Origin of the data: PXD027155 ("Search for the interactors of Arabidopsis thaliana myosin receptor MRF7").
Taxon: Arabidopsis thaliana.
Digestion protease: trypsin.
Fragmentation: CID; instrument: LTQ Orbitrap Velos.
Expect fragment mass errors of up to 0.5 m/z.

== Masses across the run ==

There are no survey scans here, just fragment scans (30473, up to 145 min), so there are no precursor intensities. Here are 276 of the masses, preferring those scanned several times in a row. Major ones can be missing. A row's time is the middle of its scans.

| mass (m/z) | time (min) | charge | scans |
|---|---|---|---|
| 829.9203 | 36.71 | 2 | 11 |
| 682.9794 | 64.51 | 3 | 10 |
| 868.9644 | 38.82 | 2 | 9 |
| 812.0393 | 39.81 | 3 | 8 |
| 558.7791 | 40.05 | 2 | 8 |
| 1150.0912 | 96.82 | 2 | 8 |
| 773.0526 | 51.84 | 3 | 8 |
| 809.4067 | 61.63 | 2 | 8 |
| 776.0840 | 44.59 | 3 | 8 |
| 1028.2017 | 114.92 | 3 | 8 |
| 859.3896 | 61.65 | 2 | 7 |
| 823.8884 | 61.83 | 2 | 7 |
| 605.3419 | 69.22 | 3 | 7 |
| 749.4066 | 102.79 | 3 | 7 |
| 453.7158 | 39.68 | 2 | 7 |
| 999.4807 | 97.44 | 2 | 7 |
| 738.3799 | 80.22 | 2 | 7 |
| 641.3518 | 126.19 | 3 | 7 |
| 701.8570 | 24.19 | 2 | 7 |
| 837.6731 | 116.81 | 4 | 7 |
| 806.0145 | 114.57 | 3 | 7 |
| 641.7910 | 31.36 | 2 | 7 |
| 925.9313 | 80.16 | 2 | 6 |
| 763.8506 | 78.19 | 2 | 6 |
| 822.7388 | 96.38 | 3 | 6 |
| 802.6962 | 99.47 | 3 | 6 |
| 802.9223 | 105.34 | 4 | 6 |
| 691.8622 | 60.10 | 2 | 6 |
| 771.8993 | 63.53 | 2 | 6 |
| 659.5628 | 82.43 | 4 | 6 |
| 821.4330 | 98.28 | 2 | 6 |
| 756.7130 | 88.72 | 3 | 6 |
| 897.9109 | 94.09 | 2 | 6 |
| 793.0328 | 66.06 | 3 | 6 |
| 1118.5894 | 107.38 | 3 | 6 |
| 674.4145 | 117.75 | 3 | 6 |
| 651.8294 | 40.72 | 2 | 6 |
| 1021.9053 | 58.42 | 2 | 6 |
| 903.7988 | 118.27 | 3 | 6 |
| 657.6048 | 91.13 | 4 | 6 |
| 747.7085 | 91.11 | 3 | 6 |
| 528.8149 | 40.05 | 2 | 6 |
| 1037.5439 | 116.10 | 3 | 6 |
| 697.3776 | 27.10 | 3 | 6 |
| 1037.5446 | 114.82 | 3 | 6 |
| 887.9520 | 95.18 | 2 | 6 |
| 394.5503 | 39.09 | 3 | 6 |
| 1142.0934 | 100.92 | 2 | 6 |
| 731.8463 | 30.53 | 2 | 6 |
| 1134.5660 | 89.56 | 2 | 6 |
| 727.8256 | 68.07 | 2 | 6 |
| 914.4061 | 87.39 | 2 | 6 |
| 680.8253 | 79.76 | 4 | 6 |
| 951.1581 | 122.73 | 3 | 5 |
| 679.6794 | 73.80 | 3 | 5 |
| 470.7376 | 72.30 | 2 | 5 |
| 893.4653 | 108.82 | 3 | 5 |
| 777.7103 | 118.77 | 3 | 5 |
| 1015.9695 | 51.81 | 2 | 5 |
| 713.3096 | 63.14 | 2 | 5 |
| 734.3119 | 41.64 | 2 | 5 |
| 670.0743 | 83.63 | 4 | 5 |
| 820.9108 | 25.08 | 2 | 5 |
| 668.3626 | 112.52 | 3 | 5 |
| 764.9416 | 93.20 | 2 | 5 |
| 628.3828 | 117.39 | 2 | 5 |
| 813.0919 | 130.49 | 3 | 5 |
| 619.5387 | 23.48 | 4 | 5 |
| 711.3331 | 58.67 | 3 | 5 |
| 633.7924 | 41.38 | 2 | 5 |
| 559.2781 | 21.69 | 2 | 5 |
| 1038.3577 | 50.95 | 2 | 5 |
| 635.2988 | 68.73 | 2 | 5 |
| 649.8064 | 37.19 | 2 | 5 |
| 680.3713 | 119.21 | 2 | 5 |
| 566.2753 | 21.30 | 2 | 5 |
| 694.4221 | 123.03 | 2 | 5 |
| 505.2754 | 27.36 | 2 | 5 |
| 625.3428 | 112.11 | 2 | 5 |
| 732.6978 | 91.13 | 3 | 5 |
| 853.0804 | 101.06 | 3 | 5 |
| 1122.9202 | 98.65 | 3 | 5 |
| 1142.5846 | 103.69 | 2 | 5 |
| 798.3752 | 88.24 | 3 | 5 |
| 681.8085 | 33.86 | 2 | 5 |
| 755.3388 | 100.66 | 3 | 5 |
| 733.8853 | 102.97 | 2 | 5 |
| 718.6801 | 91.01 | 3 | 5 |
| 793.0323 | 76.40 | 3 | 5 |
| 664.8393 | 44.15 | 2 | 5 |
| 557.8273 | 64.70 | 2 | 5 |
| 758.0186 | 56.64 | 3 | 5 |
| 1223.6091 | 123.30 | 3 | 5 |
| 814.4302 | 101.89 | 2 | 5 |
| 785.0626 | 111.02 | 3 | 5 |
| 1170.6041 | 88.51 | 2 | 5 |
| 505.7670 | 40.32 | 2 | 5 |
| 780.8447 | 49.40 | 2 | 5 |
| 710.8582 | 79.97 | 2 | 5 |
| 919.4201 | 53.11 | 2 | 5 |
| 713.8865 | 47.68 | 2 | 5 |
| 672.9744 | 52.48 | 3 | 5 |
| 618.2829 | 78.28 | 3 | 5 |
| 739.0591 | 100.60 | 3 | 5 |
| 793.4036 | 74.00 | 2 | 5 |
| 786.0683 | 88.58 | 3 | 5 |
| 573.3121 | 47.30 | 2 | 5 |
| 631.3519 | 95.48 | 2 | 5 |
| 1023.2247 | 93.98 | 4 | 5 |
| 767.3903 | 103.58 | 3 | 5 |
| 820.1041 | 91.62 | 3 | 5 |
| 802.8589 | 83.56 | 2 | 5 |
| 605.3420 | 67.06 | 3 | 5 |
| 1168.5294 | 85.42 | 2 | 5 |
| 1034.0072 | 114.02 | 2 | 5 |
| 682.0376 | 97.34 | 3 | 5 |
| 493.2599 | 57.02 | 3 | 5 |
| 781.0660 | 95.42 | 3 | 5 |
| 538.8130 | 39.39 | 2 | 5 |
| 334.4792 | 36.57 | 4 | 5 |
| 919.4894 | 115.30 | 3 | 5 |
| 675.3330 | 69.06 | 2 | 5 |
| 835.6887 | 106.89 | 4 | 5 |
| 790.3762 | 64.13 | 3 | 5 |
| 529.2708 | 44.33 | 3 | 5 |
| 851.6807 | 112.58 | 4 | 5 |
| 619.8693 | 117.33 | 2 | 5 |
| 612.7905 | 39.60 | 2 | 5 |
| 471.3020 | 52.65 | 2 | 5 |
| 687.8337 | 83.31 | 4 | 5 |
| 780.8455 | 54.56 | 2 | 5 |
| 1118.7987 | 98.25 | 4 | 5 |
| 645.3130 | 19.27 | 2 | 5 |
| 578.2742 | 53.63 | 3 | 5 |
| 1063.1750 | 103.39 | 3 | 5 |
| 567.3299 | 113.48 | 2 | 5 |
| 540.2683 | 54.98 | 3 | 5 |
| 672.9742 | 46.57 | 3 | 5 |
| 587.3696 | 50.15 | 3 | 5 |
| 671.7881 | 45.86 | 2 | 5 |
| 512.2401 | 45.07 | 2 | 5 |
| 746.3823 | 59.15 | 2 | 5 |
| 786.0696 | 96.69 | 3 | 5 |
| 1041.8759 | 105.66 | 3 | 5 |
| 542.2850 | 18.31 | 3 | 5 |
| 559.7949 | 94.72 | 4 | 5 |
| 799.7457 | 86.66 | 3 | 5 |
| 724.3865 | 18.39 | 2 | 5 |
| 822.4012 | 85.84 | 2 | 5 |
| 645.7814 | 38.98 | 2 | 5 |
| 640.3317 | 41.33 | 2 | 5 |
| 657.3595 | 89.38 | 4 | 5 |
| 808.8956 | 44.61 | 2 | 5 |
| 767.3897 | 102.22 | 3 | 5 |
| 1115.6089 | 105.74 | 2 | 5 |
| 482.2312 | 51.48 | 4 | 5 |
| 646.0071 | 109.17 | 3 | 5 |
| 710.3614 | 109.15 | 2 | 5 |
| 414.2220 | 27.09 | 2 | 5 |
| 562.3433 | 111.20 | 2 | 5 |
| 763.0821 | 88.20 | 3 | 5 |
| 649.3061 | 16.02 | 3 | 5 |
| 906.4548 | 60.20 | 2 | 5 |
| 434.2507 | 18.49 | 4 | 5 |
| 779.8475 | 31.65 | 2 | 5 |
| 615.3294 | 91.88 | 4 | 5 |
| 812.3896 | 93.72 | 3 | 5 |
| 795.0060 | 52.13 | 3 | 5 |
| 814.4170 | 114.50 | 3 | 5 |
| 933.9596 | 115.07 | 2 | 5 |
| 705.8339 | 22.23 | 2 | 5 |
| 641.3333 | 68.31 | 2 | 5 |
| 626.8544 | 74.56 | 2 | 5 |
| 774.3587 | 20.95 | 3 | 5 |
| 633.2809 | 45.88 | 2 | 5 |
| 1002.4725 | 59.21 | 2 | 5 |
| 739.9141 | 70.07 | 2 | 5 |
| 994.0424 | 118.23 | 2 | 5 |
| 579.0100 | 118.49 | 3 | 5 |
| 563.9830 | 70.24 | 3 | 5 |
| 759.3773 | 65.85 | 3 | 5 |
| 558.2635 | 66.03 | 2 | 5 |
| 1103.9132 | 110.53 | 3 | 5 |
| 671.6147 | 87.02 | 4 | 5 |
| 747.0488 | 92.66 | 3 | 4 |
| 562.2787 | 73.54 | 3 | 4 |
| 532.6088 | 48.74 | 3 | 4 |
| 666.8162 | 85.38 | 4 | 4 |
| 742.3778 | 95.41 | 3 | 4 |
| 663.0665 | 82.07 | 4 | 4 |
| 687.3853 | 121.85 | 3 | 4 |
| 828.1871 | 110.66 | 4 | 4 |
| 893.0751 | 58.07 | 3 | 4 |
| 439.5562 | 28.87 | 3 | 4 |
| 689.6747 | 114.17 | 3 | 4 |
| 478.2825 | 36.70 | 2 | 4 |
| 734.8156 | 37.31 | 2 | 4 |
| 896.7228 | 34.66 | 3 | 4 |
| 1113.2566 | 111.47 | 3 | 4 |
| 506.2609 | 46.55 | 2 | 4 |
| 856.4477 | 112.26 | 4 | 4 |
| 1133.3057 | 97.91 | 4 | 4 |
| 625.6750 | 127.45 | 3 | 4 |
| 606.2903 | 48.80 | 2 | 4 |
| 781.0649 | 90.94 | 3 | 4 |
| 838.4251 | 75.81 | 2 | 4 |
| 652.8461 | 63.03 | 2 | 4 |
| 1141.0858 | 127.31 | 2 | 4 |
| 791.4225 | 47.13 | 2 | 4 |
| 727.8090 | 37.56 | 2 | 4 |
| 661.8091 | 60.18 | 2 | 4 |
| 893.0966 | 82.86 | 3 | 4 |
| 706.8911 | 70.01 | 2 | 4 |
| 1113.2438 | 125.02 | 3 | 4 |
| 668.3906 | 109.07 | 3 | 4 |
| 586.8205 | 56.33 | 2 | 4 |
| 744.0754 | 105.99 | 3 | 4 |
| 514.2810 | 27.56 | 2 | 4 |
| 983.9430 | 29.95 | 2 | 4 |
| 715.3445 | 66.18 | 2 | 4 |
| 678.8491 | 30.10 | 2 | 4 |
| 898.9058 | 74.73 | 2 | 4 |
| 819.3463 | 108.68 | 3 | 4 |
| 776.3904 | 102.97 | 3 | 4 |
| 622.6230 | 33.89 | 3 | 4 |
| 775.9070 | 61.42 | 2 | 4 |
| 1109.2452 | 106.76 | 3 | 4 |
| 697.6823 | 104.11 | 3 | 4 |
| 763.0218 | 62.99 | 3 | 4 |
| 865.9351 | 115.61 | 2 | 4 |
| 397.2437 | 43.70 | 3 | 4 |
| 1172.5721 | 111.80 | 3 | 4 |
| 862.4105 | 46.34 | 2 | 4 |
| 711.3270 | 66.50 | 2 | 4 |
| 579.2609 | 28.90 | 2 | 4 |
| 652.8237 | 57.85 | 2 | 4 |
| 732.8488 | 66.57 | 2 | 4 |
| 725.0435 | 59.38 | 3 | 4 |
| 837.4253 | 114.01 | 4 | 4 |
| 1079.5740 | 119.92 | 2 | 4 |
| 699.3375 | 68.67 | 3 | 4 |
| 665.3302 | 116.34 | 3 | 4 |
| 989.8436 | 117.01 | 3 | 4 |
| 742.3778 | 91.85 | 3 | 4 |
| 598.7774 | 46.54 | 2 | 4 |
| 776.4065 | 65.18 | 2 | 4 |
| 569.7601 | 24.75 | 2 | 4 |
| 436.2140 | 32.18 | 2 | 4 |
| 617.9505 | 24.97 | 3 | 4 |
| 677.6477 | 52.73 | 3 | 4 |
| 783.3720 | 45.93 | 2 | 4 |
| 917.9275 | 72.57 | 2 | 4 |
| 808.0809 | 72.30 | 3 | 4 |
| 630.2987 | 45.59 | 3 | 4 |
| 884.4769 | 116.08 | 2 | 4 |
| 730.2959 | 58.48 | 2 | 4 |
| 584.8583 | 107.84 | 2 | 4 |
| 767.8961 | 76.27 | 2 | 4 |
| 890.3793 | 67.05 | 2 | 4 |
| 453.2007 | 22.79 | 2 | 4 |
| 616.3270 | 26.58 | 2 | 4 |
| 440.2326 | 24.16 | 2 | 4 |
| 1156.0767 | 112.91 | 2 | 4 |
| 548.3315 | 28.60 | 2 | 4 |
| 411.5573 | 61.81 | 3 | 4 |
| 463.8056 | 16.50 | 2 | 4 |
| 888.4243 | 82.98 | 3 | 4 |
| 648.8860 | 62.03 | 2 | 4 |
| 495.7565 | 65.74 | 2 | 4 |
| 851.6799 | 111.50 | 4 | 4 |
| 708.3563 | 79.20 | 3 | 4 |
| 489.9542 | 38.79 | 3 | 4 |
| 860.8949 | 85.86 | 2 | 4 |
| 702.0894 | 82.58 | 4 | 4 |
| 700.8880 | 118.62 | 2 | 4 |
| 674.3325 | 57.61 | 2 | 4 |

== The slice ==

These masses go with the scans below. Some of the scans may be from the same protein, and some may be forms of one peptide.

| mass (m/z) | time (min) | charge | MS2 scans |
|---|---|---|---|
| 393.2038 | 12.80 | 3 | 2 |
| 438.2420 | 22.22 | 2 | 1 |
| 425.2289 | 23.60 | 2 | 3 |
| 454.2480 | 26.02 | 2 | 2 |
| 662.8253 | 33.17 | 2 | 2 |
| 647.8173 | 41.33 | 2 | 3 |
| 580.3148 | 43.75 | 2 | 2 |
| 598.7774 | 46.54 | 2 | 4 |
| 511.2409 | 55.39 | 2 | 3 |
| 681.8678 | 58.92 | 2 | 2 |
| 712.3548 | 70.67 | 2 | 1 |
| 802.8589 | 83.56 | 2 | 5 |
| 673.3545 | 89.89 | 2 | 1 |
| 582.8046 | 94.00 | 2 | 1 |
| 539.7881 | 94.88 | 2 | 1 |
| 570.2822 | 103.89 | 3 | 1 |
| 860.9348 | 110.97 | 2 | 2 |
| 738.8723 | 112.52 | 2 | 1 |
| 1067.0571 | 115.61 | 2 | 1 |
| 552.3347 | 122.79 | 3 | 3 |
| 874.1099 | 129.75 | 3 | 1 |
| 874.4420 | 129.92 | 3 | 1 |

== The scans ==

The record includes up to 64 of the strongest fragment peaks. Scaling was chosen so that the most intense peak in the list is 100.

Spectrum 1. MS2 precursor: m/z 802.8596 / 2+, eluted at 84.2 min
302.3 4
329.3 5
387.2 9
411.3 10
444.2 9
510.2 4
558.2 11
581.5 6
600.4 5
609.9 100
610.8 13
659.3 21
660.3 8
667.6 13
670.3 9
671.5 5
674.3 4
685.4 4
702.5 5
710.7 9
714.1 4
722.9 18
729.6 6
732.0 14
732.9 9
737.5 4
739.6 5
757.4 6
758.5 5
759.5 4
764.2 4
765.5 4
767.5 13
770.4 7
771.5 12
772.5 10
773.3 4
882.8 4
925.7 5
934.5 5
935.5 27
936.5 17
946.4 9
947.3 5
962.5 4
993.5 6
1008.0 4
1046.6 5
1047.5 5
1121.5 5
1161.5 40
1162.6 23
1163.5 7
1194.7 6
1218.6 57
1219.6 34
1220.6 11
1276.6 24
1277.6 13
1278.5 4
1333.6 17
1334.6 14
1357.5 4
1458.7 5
Proposed peptides: {"AAEDPE[Carbamidomethyl]FETFYTK": 0.65, "AAED[Carbamidomethyl]PEFETFYTK": 0.05}
Same sequence; the site is what is uncertain.
Source protein: Photosystem II D2 protein (psbD, P56761), if the peptide is right
Fragment ions (first sequence): y9^2 609.9 | y9 1218.6 | y9 13C 1219.6 | y7 935.5 | y5 659.3 | y11-18^2 722.9 | y10 1333.6 | y7 13C 936.5 | y11^2 732.0 | y10 13C 1334.6 | y10^2 667.6 | y12^2 767.5 | y4 558.2 | y3 411.3 | b8 946.4 | b6 670.3 | b4 387.2 | y5 13C 660.3 | y6-18 770.4 | b9 1047.5 | y8 1121.5 | b12 1458.7 | b8 13C 947.3 | b6 13C 671.5 | b11 1357.5

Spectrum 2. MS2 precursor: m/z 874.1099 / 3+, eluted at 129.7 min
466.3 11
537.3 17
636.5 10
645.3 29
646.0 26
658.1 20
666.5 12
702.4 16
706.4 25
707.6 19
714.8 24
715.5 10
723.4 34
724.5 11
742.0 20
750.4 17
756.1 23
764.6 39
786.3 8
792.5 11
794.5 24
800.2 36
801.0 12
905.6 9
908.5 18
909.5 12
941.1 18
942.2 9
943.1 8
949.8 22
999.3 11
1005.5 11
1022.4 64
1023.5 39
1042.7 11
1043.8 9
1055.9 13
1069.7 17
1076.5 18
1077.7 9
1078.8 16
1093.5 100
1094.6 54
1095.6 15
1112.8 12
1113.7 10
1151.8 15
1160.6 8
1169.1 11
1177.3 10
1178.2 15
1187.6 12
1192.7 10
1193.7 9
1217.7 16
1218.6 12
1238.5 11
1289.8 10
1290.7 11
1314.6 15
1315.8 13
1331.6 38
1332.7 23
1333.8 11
Proposed peptides: {"GPLENLLDHLDNPVANNAWAFATK": 0.99}
Source protein: Chlorophyll a-b binding protein 3, chloroplastic (LHCB3, Q9S7M0)
Fragment ions: y10 1093.5 | y9 1022.4 | y10 13C 1094.6 | b14^2 764.6 | y9 13C 1023.5 | b12 1331.6 | b15^2 800.2 | y6 723.4 | y12^2 645.3 | y7 794.5 | b13^2 714.8 | b12 13C 1332.7 | b18^2 949.8 | y8 908.5 | y10-17 1076.5 | y5 537.3 | b11 1217.7 | y13^2 702.4 | b22-18^2 1178.2 | b21^2 1151.8 | y20^2 1112.8 | b12^2 or y18^3 666.5 | y8 13C 909.5 | b11 13C 1218.6 | y18^2 999.3 | y4 466.3 | y6 13C 724.5 | b19^2 1042.7 | y9-17 1005.5 | y12 1289.8 | y11 1192.7 | y21^2 1177.3 | y11 13C 1193.7

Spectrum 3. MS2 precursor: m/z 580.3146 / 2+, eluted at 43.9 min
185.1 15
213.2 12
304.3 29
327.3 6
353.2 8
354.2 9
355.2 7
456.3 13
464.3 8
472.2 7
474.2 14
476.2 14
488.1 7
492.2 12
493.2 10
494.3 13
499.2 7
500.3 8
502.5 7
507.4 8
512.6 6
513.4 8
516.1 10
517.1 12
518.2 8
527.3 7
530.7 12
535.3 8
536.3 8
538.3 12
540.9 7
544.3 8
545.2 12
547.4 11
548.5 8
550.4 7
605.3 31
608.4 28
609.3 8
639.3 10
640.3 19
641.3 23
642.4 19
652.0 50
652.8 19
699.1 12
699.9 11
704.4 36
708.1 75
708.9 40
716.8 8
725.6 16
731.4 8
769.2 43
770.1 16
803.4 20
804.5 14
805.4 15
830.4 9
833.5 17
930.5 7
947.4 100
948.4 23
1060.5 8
Proposed peptides: {"VINEVEEVTK": 0.99}
Source protein: Dehydrodolichyl diphosphate synthase 2 (At5g58770, Q56Y11)
Fragment ions: y8 947.4 | y6 704.4 | y5 605.3 | y8 13C 948.4 | y7 833.5 | a2 185.1 | y8^2 474.2 | y4 476.2 | b4 456.3 | b2 213.2 | y9^2 530.7 | b5-17 538.3 | y9 1060.5 | y8-17 930.5 | a5 527.3 | b3 327.3

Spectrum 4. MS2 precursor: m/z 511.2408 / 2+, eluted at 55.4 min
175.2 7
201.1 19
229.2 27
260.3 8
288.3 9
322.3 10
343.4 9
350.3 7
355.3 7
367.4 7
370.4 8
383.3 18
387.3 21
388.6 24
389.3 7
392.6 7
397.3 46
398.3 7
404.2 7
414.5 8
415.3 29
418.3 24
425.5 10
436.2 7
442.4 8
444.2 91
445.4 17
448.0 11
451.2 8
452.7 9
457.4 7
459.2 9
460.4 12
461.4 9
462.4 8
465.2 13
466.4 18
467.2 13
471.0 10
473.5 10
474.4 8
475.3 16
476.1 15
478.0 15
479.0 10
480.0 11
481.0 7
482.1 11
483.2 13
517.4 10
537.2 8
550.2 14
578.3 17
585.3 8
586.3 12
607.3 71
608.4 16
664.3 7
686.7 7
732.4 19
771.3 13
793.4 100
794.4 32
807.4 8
Proposed peptides: {"DLWYGPDR": 0.99}
Source protein: Chlorophyll a-b binding protein 3, chloroplastic (LHCB3, Q9S7M0)
Fragment ions: y6 793.4 | y4 444.2 | y5 607.3 | y6^2 397.3 | y6 13C 794.4 | b3 415.3 | b2 229.2 | a3 or y3 387.3 | a2 201.1 | b6 732.4 | b4 578.3 | y4 13C 445.4 | y5 13C 608.4 | y1 175.2

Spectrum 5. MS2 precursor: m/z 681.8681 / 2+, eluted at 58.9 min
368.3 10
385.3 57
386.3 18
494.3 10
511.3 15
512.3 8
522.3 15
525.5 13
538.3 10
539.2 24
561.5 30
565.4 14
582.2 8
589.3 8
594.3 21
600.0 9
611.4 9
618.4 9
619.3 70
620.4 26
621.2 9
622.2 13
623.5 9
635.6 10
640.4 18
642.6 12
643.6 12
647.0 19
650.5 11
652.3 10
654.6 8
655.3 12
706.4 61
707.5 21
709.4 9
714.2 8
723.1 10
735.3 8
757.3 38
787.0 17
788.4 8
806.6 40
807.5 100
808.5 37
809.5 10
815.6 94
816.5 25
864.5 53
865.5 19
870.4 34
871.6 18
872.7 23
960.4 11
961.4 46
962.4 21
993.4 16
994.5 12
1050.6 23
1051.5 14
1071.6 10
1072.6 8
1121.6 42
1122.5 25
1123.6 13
Proposed peptides: {"QLAGWTSPHPLR": 0.99}
Source protein: Molybdopterin biosynthesis protein CNX1 (CNX1, Q39054)
Fragment ions: y7 807.5 | y5 619.3 | y6 706.4 | y3 385.3 | y10 1121.6 | y7 13C 808.5 | y10^2 561.5 | y5 13C 620.4 | y10 13C 1122.5 | b5-17 539.2 | y9 1050.6 | y6 13C 707.5 | y3 13C 386.3 | b6-17 640.4 | y4 522.3 | y9 13C 1051.5 | b9-18 960.4 | b5-18 538.3

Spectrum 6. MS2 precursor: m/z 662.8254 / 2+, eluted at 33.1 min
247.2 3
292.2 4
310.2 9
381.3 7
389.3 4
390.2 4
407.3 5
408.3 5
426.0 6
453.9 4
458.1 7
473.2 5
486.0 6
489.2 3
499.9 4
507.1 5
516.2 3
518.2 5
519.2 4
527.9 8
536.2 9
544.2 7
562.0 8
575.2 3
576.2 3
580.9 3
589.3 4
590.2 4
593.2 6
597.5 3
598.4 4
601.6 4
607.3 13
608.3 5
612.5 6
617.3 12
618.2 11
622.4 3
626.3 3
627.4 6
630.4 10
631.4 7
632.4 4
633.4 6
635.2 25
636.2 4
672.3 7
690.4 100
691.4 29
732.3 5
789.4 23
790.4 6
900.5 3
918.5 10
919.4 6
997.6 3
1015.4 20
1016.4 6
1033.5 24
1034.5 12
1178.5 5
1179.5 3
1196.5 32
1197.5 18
Proposed peptides: {"KYDEVPGPEYK": 0.99}
Source protein: Molybdopterin biosynthesis protein CNX1 (CNX1, Q39054)
Fragment ions: y6 690.4 | y10 1196.5 | y6 13C 691.4 | b5 635.2 | y9 1033.5 | y7 or b7 789.4 | b9 1015.4 | y10 13C 1197.5 | a5 607.3 | y9 13C 1034.5 | b5-18 617.3 | y8 918.5 | y4 or b4 536.2 | y2 310.2 | y6-18 672.3 | y8 13C 919.4 | y5 593.2 | b6 732.3 | b5 13C 636.2 | b3-17 390.2 | y8-18 900.5 | y5-18 575.2

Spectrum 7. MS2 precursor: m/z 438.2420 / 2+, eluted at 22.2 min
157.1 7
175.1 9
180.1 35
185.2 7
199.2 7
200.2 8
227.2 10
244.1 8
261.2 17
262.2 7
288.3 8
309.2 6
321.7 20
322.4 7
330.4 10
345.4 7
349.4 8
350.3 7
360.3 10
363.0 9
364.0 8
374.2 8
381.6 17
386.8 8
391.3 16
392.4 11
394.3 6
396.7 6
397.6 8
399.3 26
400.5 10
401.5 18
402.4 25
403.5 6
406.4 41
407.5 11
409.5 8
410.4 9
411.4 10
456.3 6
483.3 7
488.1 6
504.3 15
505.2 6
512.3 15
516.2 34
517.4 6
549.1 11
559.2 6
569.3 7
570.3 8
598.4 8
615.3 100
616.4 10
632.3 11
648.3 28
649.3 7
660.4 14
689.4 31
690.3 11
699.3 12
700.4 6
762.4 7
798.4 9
Proposed peptides: {"LM[Oxidation]VNGVAR": 0.99}
Source protein: Chloroplast processing peptidase (PLSP1, Q8H0W1)
Fragment ions: y6 615.3 | y5 516.2 | y4 402.4 | b2 261.2 | y6 13C 616.4 | b3 360.3 | y1 175.1 | y6-17 598.4 | y3 345.4 | y7 762.4 | y1-18 157.1 | b4-18 456.3 | y4 13C 403.5

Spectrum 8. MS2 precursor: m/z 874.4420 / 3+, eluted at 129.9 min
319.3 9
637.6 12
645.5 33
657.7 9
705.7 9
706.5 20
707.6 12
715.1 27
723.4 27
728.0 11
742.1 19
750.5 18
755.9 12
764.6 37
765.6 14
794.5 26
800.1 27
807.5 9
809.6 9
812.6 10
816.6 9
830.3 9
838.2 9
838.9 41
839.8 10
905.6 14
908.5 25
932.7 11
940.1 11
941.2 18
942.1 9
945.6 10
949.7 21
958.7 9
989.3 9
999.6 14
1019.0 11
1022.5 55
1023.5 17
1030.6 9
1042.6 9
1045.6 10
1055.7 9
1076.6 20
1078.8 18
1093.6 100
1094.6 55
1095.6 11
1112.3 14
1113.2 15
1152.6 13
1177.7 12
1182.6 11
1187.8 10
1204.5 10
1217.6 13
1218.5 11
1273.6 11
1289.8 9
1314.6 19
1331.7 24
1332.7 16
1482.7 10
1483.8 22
Proposed peptides: {"GPLENLLDHLDN[Deamidated]PVANNAWAFATK": 0.40, "GPLENLLDHLDNPVANNAWAFATK via the M+1 peak": 0.25, "GPLENLLDHLDNPVAN[Deamidated]NAWAFATK": 0.25, "GPLEN[Deamidated]LLDHLDNPVANNAWAFATK": 0.05}
Source protein: Chlorophyll a-b binding protein 3, chloroplastic (LHCB3, Q9S7M0)
Fragment ions (first sequence): y10 1093.6 | y9 1022.5 | y10 13C 1094.6 | y12^2 645.5 | y6 723.4 | y7 794.5 | y8 908.5 | y10-17 1076.6 | b12-18 1314.6 | b20^2 1078.8 | b18-18^2 941.2 | y9 13C 1023.5 | y20^2 1113.2 | y18^2 999.6 | b17-18^2 905.6 | b11 1217.6 | y21^2 1177.7 | b14-18^2 755.9 | b11 13C 1218.5 | b22^2 1187.8 | y3 319.3 | y12 1289.8

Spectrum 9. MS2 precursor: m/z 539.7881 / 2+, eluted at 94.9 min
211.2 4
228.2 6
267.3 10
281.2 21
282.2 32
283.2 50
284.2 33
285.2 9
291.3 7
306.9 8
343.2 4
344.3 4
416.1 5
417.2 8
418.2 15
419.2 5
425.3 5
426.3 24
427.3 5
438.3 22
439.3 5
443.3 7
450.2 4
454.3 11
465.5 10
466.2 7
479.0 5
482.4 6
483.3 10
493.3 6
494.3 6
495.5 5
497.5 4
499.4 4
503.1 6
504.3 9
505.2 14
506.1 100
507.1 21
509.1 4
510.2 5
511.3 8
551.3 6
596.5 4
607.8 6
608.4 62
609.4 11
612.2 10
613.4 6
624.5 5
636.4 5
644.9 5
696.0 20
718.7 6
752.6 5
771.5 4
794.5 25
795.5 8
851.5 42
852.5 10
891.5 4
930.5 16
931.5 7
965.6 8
Proposed peptides: {"LNGWGIFGSK": 0.99}
Source protein: Alpha-soluble NSF attachment protein 2 (ASNAP2, Q9SPE6)
Fragment ions: y6 608.4 | y8 851.5 | y7 794.5 | y8^2 426.3 | y4 438.3 | y6 13C 609.4 | b4-17 454.3 | y9^2 483.3 | b3-18 267.3 | y8 13C 852.5 | b3 285.2 | b5-17 511.3 | y7 13C 795.5 | y9 965.6 | y3 291.3 | a4 443.3 | b2 228.2 | b6-17 624.5 | y4 13C 439.3 | b7-17 771.5 | b2-17 211.2

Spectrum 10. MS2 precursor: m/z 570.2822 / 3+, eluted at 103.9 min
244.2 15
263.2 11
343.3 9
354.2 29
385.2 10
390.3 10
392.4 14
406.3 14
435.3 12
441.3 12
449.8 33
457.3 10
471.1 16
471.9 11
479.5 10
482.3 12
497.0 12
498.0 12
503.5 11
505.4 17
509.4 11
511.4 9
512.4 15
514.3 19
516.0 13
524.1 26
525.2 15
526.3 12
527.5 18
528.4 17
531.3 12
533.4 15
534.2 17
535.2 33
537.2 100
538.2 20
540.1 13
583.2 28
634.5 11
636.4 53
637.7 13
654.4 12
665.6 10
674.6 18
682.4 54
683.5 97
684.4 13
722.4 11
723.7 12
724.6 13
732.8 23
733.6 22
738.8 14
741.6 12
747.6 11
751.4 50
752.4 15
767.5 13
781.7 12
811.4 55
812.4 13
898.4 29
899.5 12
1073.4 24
Proposed peptides: {"NHIFAVEFDVFQDK": 0.98}
Source protein: Lectin-like protein (LLP, Q9LZF5) (or a close relative)
Fragment ions: y4 537.2 | b7 811.4 | b6 682.4 | y5 636.4 | y6 751.4 | y7^2 449.8 | y7 898.4 | b5 583.2 | b9 1073.4 | y4 13C 538.2 | y8^2 514.3 | y6 13C 752.4 | b7^2 406.3 | b7 13C 812.4 | b12^2 724.6 | y7 13C 899.5 | y3 390.3

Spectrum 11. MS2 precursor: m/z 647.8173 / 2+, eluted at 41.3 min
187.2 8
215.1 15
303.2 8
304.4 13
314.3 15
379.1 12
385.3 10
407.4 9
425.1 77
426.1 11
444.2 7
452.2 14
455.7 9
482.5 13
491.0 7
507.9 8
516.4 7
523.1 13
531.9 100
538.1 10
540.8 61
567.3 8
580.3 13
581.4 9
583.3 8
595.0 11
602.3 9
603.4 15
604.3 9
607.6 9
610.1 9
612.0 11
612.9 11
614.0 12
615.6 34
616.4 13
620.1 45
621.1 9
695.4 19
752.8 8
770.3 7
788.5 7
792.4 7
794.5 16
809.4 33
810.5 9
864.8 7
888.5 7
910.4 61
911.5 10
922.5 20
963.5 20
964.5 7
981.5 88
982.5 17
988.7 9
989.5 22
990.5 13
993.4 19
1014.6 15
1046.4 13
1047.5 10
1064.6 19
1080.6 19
Proposed peptides: {"DVVATNDQSFAK": 0.99}
Source protein: Non-lysosomal glucosylceramidase (C24_LOCUS17486, A0A5S9XRL0)
Fragment ions: y10-18^2 531.9 | y9 981.5 | y8 910.4 | y10^2 540.8 | y7 809.4 | y9-18 963.5 | y10 1080.6 | y6 695.4 | y9 13C 982.5 | b2 215.1 | b3 314.3 | y4 452.2 | y5 580.3 | b4 385.3 | y8 13C 911.5 | y7 13C 810.5 | a2 187.2 | b6-17 583.3 | y7-17 792.4

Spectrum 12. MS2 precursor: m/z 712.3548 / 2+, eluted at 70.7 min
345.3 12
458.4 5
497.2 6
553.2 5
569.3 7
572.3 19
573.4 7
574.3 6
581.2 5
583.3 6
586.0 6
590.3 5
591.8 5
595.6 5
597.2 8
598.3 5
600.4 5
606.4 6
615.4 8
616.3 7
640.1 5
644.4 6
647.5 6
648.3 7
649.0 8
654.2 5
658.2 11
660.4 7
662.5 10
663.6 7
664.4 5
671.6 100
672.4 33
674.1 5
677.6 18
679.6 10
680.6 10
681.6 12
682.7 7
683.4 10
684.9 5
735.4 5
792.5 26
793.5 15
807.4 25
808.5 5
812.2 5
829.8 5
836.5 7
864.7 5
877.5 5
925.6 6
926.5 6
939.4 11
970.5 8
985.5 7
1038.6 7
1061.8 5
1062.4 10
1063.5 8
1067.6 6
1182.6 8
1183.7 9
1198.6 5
Proposed peptides: {"QLDQM[Oxidation]GYNIGIR": 0.99}
Source protein: Trafficking protein particle complex subunit (At5g54750, A0A178UUA0)
Fragment ions: y7 792.5 | y5 572.3 | y7 13C 793.5 | y3 345.3 | y8 939.4 | y10 1182.6 | b5-17 615.4 | y5 13C 573.4 | y9 1067.6 | y4 458.4 | y6 735.4

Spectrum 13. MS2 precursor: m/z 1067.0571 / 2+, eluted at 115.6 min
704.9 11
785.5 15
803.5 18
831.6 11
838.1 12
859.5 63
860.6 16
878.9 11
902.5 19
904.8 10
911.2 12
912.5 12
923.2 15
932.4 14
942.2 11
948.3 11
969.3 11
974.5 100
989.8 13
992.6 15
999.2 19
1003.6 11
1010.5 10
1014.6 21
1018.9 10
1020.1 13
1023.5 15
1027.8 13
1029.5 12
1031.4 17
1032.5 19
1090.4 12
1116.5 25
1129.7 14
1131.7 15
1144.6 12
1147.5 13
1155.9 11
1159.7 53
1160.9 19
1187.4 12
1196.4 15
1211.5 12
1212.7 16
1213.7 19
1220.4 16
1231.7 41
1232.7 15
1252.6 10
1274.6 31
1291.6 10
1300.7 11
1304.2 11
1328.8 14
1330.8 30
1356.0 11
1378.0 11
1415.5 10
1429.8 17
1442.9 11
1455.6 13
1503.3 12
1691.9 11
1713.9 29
Proposed peptides: {"AVSAIVYVVDAADPDNLSVSK": 0.90}
Source protein: ADP-ribosylation factor-like protein 8a (ARL8A, Q8VY57)
Fragment ions: y9 974.5 | y8 859.5 | b12 1159.7 | y12 1231.7 | b13 1274.6 | y13 1330.8 | b17 1713.9 | y11 1116.5 | b9 902.5 | b8 803.5 | y14 1429.8 | y8 13C 860.6 | b8-18 785.5 | a12 1131.7 | y12 13C 1232.7 | y16 1691.9

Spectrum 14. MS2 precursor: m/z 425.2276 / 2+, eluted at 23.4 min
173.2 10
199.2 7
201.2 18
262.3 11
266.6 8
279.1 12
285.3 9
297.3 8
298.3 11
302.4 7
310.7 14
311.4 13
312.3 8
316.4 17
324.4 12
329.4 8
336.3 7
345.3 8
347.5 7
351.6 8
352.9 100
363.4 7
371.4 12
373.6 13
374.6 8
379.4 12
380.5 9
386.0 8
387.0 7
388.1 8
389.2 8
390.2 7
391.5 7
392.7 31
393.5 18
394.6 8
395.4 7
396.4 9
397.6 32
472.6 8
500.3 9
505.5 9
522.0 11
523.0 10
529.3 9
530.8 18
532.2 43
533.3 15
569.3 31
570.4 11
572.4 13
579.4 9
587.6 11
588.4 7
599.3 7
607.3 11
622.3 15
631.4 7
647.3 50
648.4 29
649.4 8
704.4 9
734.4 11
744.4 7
Proposed peptides: no peptide assigned

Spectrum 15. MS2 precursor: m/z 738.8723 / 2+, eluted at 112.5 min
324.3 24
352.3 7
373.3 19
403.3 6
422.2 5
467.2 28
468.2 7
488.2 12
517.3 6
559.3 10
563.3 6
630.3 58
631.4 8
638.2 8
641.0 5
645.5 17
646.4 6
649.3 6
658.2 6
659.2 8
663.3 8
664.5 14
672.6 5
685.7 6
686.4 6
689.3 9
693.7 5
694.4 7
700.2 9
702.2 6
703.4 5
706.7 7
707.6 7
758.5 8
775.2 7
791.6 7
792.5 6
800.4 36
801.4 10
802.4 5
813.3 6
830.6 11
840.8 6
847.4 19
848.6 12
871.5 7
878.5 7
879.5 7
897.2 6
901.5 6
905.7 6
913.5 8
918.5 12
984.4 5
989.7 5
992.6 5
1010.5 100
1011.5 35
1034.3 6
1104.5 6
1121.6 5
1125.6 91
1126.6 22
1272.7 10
Proposed peptides: {"[Carbamidomethyl]-FFDPLGLAADPEK": 0.75}
Source protein: Chlorophyll a-b binding protein CP29.1, chloroplastic (LHCB4.1, Q07473), if the peptide is right
Fragment ions: y10 1010.5 | y11 1125.6 | y6 630.3 | y8 800.4 | y10 13C 1011.5 | b3 467.2 | a2 324.3 | y11 13C 1126.6 | y3 373.3 | b7 847.4 | y4 488.2 | b8 918.5 | y5 559.3 | y12 1272.7 | y8 13C 801.4 | y6 13C 631.4 | b5-18 659.2 | y9 913.5 | b2 352.3 | b3 13C 468.2 | b10 1104.5 | y11^2 563.3 | a5 649.3 | y10-18 992.6

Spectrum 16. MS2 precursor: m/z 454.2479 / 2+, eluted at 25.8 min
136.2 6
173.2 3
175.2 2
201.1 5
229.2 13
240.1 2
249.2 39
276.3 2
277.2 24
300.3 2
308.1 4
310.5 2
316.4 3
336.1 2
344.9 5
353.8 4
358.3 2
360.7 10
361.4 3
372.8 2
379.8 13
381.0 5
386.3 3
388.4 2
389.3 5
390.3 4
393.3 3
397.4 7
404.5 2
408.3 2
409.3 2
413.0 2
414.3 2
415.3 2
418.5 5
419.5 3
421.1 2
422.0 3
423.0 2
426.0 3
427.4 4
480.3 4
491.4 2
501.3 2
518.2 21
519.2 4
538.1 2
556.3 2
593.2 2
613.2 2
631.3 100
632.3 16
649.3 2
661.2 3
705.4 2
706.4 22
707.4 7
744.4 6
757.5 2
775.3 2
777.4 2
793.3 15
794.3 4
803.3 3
Proposed peptides: {"IYLQNEK": 0.80, "YLIENGAK": 0.10}
Different peptides fit this precursor.
Source protein: hypothetical protein (AT9943_LOCUS2240, A0A7G2DTB7), if the peptide is right
Fragment ions (first sequence): y5 631.3 | a2 249.2 | b2 277.2 | y4 or b4 518.2 | Imm-Y 136.2 | b6-17 744.4

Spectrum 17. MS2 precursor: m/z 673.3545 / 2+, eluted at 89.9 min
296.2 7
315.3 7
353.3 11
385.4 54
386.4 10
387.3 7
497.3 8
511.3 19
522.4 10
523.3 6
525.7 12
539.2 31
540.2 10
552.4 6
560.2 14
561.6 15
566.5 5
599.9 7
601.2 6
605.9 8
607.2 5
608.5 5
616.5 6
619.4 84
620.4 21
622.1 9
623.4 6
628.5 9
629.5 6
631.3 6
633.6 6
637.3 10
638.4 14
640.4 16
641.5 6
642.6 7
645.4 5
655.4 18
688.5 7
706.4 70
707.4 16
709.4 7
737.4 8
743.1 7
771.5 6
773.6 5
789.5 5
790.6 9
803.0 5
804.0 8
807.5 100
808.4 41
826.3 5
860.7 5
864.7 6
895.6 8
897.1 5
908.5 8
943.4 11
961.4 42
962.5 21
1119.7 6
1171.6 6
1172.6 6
Against scan 5, the neutral mass is about 17.03 Da lighter. The peaks in common include that scan's y3, y5, y6, y7 and y10^2.
Proposed peptides: {"[Gln->pyro-Glu]-QLAGWTSPHPLR": 0.99}
Source protein: Molybdopterin biosynthesis protein CNX1 (CNX1, Q39054)
Fragment ions: y7 807.5 | y5 619.4 | y6 706.4 | y3 385.4 | b9 961.4 | y7 13C 808.4 | b5 539.2 | y5 13C 620.4 | b9 13C 962.5 | a5 511.3 | y6 13C 707.4 | b6 640.4 | y10^2 561.6 | y9^2 525.7 | b4 353.3 | b9-18 943.4 | b5 13C 540.2 | y3 13C 386.4 | y4 or b5-17 522.4 | y8^2 497.3 | b3 296.2 | b7-18 709.4 | y6-18 688.5 | b11 1171.6 | b6 13C 641.5 | b6-17 623.4 | y7-18 789.5

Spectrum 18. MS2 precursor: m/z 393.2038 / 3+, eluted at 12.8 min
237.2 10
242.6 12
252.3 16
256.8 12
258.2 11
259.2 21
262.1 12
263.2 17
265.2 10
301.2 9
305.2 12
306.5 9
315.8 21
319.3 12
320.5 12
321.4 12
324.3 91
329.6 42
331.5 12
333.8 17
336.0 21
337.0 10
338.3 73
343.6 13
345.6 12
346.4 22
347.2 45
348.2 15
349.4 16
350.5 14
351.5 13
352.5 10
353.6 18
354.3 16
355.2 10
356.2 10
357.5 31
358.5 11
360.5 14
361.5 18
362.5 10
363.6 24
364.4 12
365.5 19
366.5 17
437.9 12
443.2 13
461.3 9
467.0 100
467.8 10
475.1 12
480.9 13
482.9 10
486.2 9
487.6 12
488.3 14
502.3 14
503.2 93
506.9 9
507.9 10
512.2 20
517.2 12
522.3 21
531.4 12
Proposed peptides: {"KQTGPYAGEAR": 0.70}
Source protein: Protein THALLO (THAL, Q8L3P4), if the peptide is right
Fragment ions: b9^2 467.0 | y5 503.2 | b6^2 338.3 | b5 512.2

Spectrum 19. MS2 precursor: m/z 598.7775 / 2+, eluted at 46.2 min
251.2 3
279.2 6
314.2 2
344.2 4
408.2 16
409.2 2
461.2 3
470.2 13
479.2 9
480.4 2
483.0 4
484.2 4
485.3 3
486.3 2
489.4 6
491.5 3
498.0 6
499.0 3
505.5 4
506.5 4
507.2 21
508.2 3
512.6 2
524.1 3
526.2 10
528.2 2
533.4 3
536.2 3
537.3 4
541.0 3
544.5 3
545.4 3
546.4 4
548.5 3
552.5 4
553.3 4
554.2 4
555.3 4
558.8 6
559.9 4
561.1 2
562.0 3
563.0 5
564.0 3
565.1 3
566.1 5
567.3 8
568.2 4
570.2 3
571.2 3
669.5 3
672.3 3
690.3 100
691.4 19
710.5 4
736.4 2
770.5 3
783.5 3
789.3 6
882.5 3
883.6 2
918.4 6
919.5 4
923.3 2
Against scan 6, the neutral mass is about 128.10 Da lighter. Shared peaks include that scan's y6 and y8. Moved by the same mass: that scan's b5 to 507.2 (b4 here).
Proposed peptides: {"YDEVPGPEYK": 0.90}
Source protein: Molybdopterin biosynthesis protein CNX1 (CNX1, Q39054)
Fragment ions: y6 690.3 | b4 507.2 | y6 13C 691.4 | b3 408.2 | a4 479.2 | b2 279.2 | y8 918.4 | y8 13C 919.5 | y4 536.2 | b4 13C 508.2 | y6-18 672.3 | b3 13C 409.2

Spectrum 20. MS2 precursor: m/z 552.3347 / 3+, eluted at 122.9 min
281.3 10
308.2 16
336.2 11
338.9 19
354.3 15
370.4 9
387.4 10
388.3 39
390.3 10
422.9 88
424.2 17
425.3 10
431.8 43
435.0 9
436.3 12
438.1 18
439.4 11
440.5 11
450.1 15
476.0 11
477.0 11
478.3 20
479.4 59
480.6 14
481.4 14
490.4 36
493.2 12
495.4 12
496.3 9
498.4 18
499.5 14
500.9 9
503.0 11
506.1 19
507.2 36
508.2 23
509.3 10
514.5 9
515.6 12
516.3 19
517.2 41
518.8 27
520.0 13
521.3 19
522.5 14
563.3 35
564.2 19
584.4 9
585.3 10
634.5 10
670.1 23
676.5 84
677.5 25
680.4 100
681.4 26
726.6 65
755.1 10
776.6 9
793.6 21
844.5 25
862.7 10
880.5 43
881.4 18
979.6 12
Proposed peptides: {"RLPPVIVSLYEALGK": 0.99}
Source protein: Molybdopterin biosynthesis protein CNX1 (CNX1, Q39054)
Fragment ions: y6 680.4 | b8-18^2 422.9 | b6 676.5 | b13^2 726.6 | b9-18^2 479.4 | b8^2 431.8 | y8 880.5 | y5 517.2 | y4 or b7^2 388.3 | y9^2 490.4 | b5 563.3 | y6 13C 681.4 | b6 13C 677.5 | b8-18 844.5 | b12^2 670.1 | b6^2 338.9 | y8 13C 881.4 | a4 436.3 | y9 979.6 | b14^2 755.1 | b11^2 634.5

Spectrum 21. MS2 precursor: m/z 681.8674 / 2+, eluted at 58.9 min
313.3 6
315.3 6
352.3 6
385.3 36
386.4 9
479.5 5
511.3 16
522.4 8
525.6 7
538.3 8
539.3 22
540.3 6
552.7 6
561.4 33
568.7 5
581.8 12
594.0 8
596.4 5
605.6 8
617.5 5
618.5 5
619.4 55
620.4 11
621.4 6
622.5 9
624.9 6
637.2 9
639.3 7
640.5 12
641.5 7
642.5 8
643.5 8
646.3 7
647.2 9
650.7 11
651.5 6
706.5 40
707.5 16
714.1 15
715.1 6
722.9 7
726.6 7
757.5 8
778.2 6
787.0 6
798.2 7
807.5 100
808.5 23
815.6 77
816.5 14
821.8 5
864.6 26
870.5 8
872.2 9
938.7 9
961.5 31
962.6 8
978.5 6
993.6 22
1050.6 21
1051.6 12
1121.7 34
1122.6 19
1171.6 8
Same precursor as scan 5 and at about the same time. Shared peaks include that scan's y3, y4, y5, y6, y7, y9, y10 and y10^2.
Proposed peptides: {"QLAGWTSPHPLR": 0.99}
Source protein: Molybdopterin biosynthesis protein CNX1 (CNX1, Q39054)
Fragment ions: y7 807.5 | y5 619.4 | y6 706.5 | y3 385.3 | y10 1121.7 | y10^2 561.4 | b9-17 961.5 | y7 13C 808.5 | b5-17 539.3 | y8 993.6 | y9 1050.6 | y10 13C 1122.6 | y6 13C 707.5 | b6-17 640.5 | y9 13C 1051.6 | y5 13C 620.4 | y3 13C 386.4 | b9-17 13C 962.6 | y4 522.4 | b5-18 538.3 | b11-17 1171.6 | b7-18 726.6 | b6-18 639.3 | b9 978.5 | b3 313.3 | b5-17 13C 540.3 | b4-18 352.3

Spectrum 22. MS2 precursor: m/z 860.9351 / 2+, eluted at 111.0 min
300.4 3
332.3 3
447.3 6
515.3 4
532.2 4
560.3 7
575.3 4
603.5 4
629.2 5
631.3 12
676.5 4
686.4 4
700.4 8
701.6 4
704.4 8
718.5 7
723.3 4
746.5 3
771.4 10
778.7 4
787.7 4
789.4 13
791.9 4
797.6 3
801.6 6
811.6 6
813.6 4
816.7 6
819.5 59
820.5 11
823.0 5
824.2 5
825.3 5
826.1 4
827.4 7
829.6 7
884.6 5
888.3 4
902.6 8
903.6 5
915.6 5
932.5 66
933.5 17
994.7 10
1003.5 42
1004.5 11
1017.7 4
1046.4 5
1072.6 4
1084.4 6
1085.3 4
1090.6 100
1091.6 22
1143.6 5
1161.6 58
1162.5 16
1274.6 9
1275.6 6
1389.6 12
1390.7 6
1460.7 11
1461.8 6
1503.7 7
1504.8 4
Proposed peptides: {"FLADLASAIDEEDIAK": 0.99}
Source protein: Alpha-soluble NSF attachment protein 2 (ASNAP2, Q9SPE6) (or a close relative)
Fragment ions: y10 1090.6 | y8 932.5 | y7 819.5 | y11 1161.6 | y9 1003.5 | y10 13C 1091.6 | y8 13C 933.5 | y11 13C 1162.5 | b8 789.4 | b6 631.3 | y13 1389.6 | y9 13C 1004.5 | y7 13C 820.5 | y14 1460.7 | b8-18 771.4 | y12 1274.6 | b7-18 700.4 | y6 704.4 | b9 902.6 | b14 1503.7 | b7 718.5 | b5 560.3 | b12 1275.6 | y14 13C 1461.8 | b13 1390.7 | b4 447.3 | b9 13C 903.6 | b9-18 884.6 | y11-18 1143.6 | y5 575.3 | b14 13C 1504.8 | b10 1017.7 | a6 603.5 | y10-18 1072.6 | b3 332.3

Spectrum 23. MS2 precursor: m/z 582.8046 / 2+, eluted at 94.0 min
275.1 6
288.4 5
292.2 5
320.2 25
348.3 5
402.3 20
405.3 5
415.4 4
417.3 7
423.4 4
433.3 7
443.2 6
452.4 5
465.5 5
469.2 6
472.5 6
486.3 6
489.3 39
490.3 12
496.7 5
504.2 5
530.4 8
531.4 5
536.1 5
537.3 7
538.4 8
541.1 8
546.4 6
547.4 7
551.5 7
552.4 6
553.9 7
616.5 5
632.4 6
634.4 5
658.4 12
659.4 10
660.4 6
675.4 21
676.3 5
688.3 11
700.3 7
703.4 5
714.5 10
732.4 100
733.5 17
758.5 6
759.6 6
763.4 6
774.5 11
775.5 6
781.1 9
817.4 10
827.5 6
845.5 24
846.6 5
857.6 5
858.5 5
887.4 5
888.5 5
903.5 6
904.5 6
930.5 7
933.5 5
Proposed peptides: {"DGFLGSVSGLGR": 0.99}
Source protein: Serine/threonine-protein kinase WNK1 (WNK1, Q9CAV6)
Fragment ions: y8 732.4 | y5 489.3 | b3 320.2 | y9 845.5 | y7 675.4 | y4 402.3 | y8 13C 733.5 | b5 490.3 | b7-18 or y7-17 658.4 | y8-18 714.5 | b4 433.3 | b8 763.4 | y9-18 827.5 | b10 933.5 | a4 405.3 | a3 292.2 | y9 13C 846.6

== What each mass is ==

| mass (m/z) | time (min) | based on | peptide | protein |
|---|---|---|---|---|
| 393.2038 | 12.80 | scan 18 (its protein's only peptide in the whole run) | KQTGPYAGEAR (uncertain) | THAL, if the peptide is right (rests on one peptide) |
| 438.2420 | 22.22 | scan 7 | LM[Oxidation]VNGVAR | PLSP1 |
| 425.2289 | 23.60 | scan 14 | unlabelled | - |
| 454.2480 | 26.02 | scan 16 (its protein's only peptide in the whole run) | IYLQNEK (uncertain) | hypothetical protein (A0A7G2DTB7), if the peptide is right (rests on one peptide) |
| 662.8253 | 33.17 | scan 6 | KYDEVPGPEYK | CNX1 |
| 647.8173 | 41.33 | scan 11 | DVVATNDQSFAK | Non-lysosomal glucosylceramidase (A0A5S9XRL0) |
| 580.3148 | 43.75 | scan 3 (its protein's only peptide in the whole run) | VINEVEEVTK | At5g58770 (rests on one peptide) |
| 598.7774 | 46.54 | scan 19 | YDEVPGPEYK | CNX1 |
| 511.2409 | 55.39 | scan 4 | DLWYGPDR | LHCB3 |
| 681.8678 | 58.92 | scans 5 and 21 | QLAGWTSPHPLR | CNX1 |
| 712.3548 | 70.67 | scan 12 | QLDQM[Oxidation]GYNIGIR | Trafficking protein particle complex subunit (A0A178UUA0) |
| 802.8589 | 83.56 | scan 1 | AAEDPE[Carbamidomethyl]FETFYTK (uncertain) | psbD, if the peptide is right |
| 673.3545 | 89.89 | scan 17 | [Gln->pyro-Glu]-QLAGWTSPHPLR | CNX1 |
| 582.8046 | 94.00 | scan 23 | DGFLGSVSGLGR | WNK1 |
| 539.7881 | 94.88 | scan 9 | LNGWGIFGSK | ASNAP2 |
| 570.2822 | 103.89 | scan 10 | NHIFAVEFDVFQDK | LLP (or a close relative) |
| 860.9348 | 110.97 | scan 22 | FLADLASAIDEEDIAK | ASNAP2 (or a close relative) |
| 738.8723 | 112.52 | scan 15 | [Carbamidomethyl]-FFDPLGLAADPEK (uncertain) | LHCB4.1, if the peptide is right |
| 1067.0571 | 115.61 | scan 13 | AVSAIVYVVDAADPDNLSVSK | ARL8A |
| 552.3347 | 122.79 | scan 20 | RLPPVIVSLYEALGK | CNX1 |
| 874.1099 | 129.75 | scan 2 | GPLENLLDHLDNPVANNAWAFATK | LHCB3 |
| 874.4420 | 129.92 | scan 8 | GPLENLLDHLDN[Deamidated]PVANNAWAFATK (modification uncertain) | LHCB3 |

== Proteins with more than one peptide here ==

- Scans 2, 4 and 8: 2 peptides of Chlorophyll a-b binding protein 3, chloroplastic (LHCB3, Q9S7M0). These scans cover residues 45-52 and 237-260 of its 265 residues.
- Scans 5, 6, 17, 19, 20 and 21: 4 peptides of Molybdopterin biosynthesis protein CNX1 (CNX1, Q39054). These scans cover residues 32-46, 343-354 and 458-468 of its 670 residues.
- Scans 9 and 22: 2 peptides of Alpha-soluble NSF attachment protein 2 (ASNAP2, Q9SPE6). These scans cover residues 19-28 and 234-249 of its 289 residues. 1 of the peptides could also come from a close relative.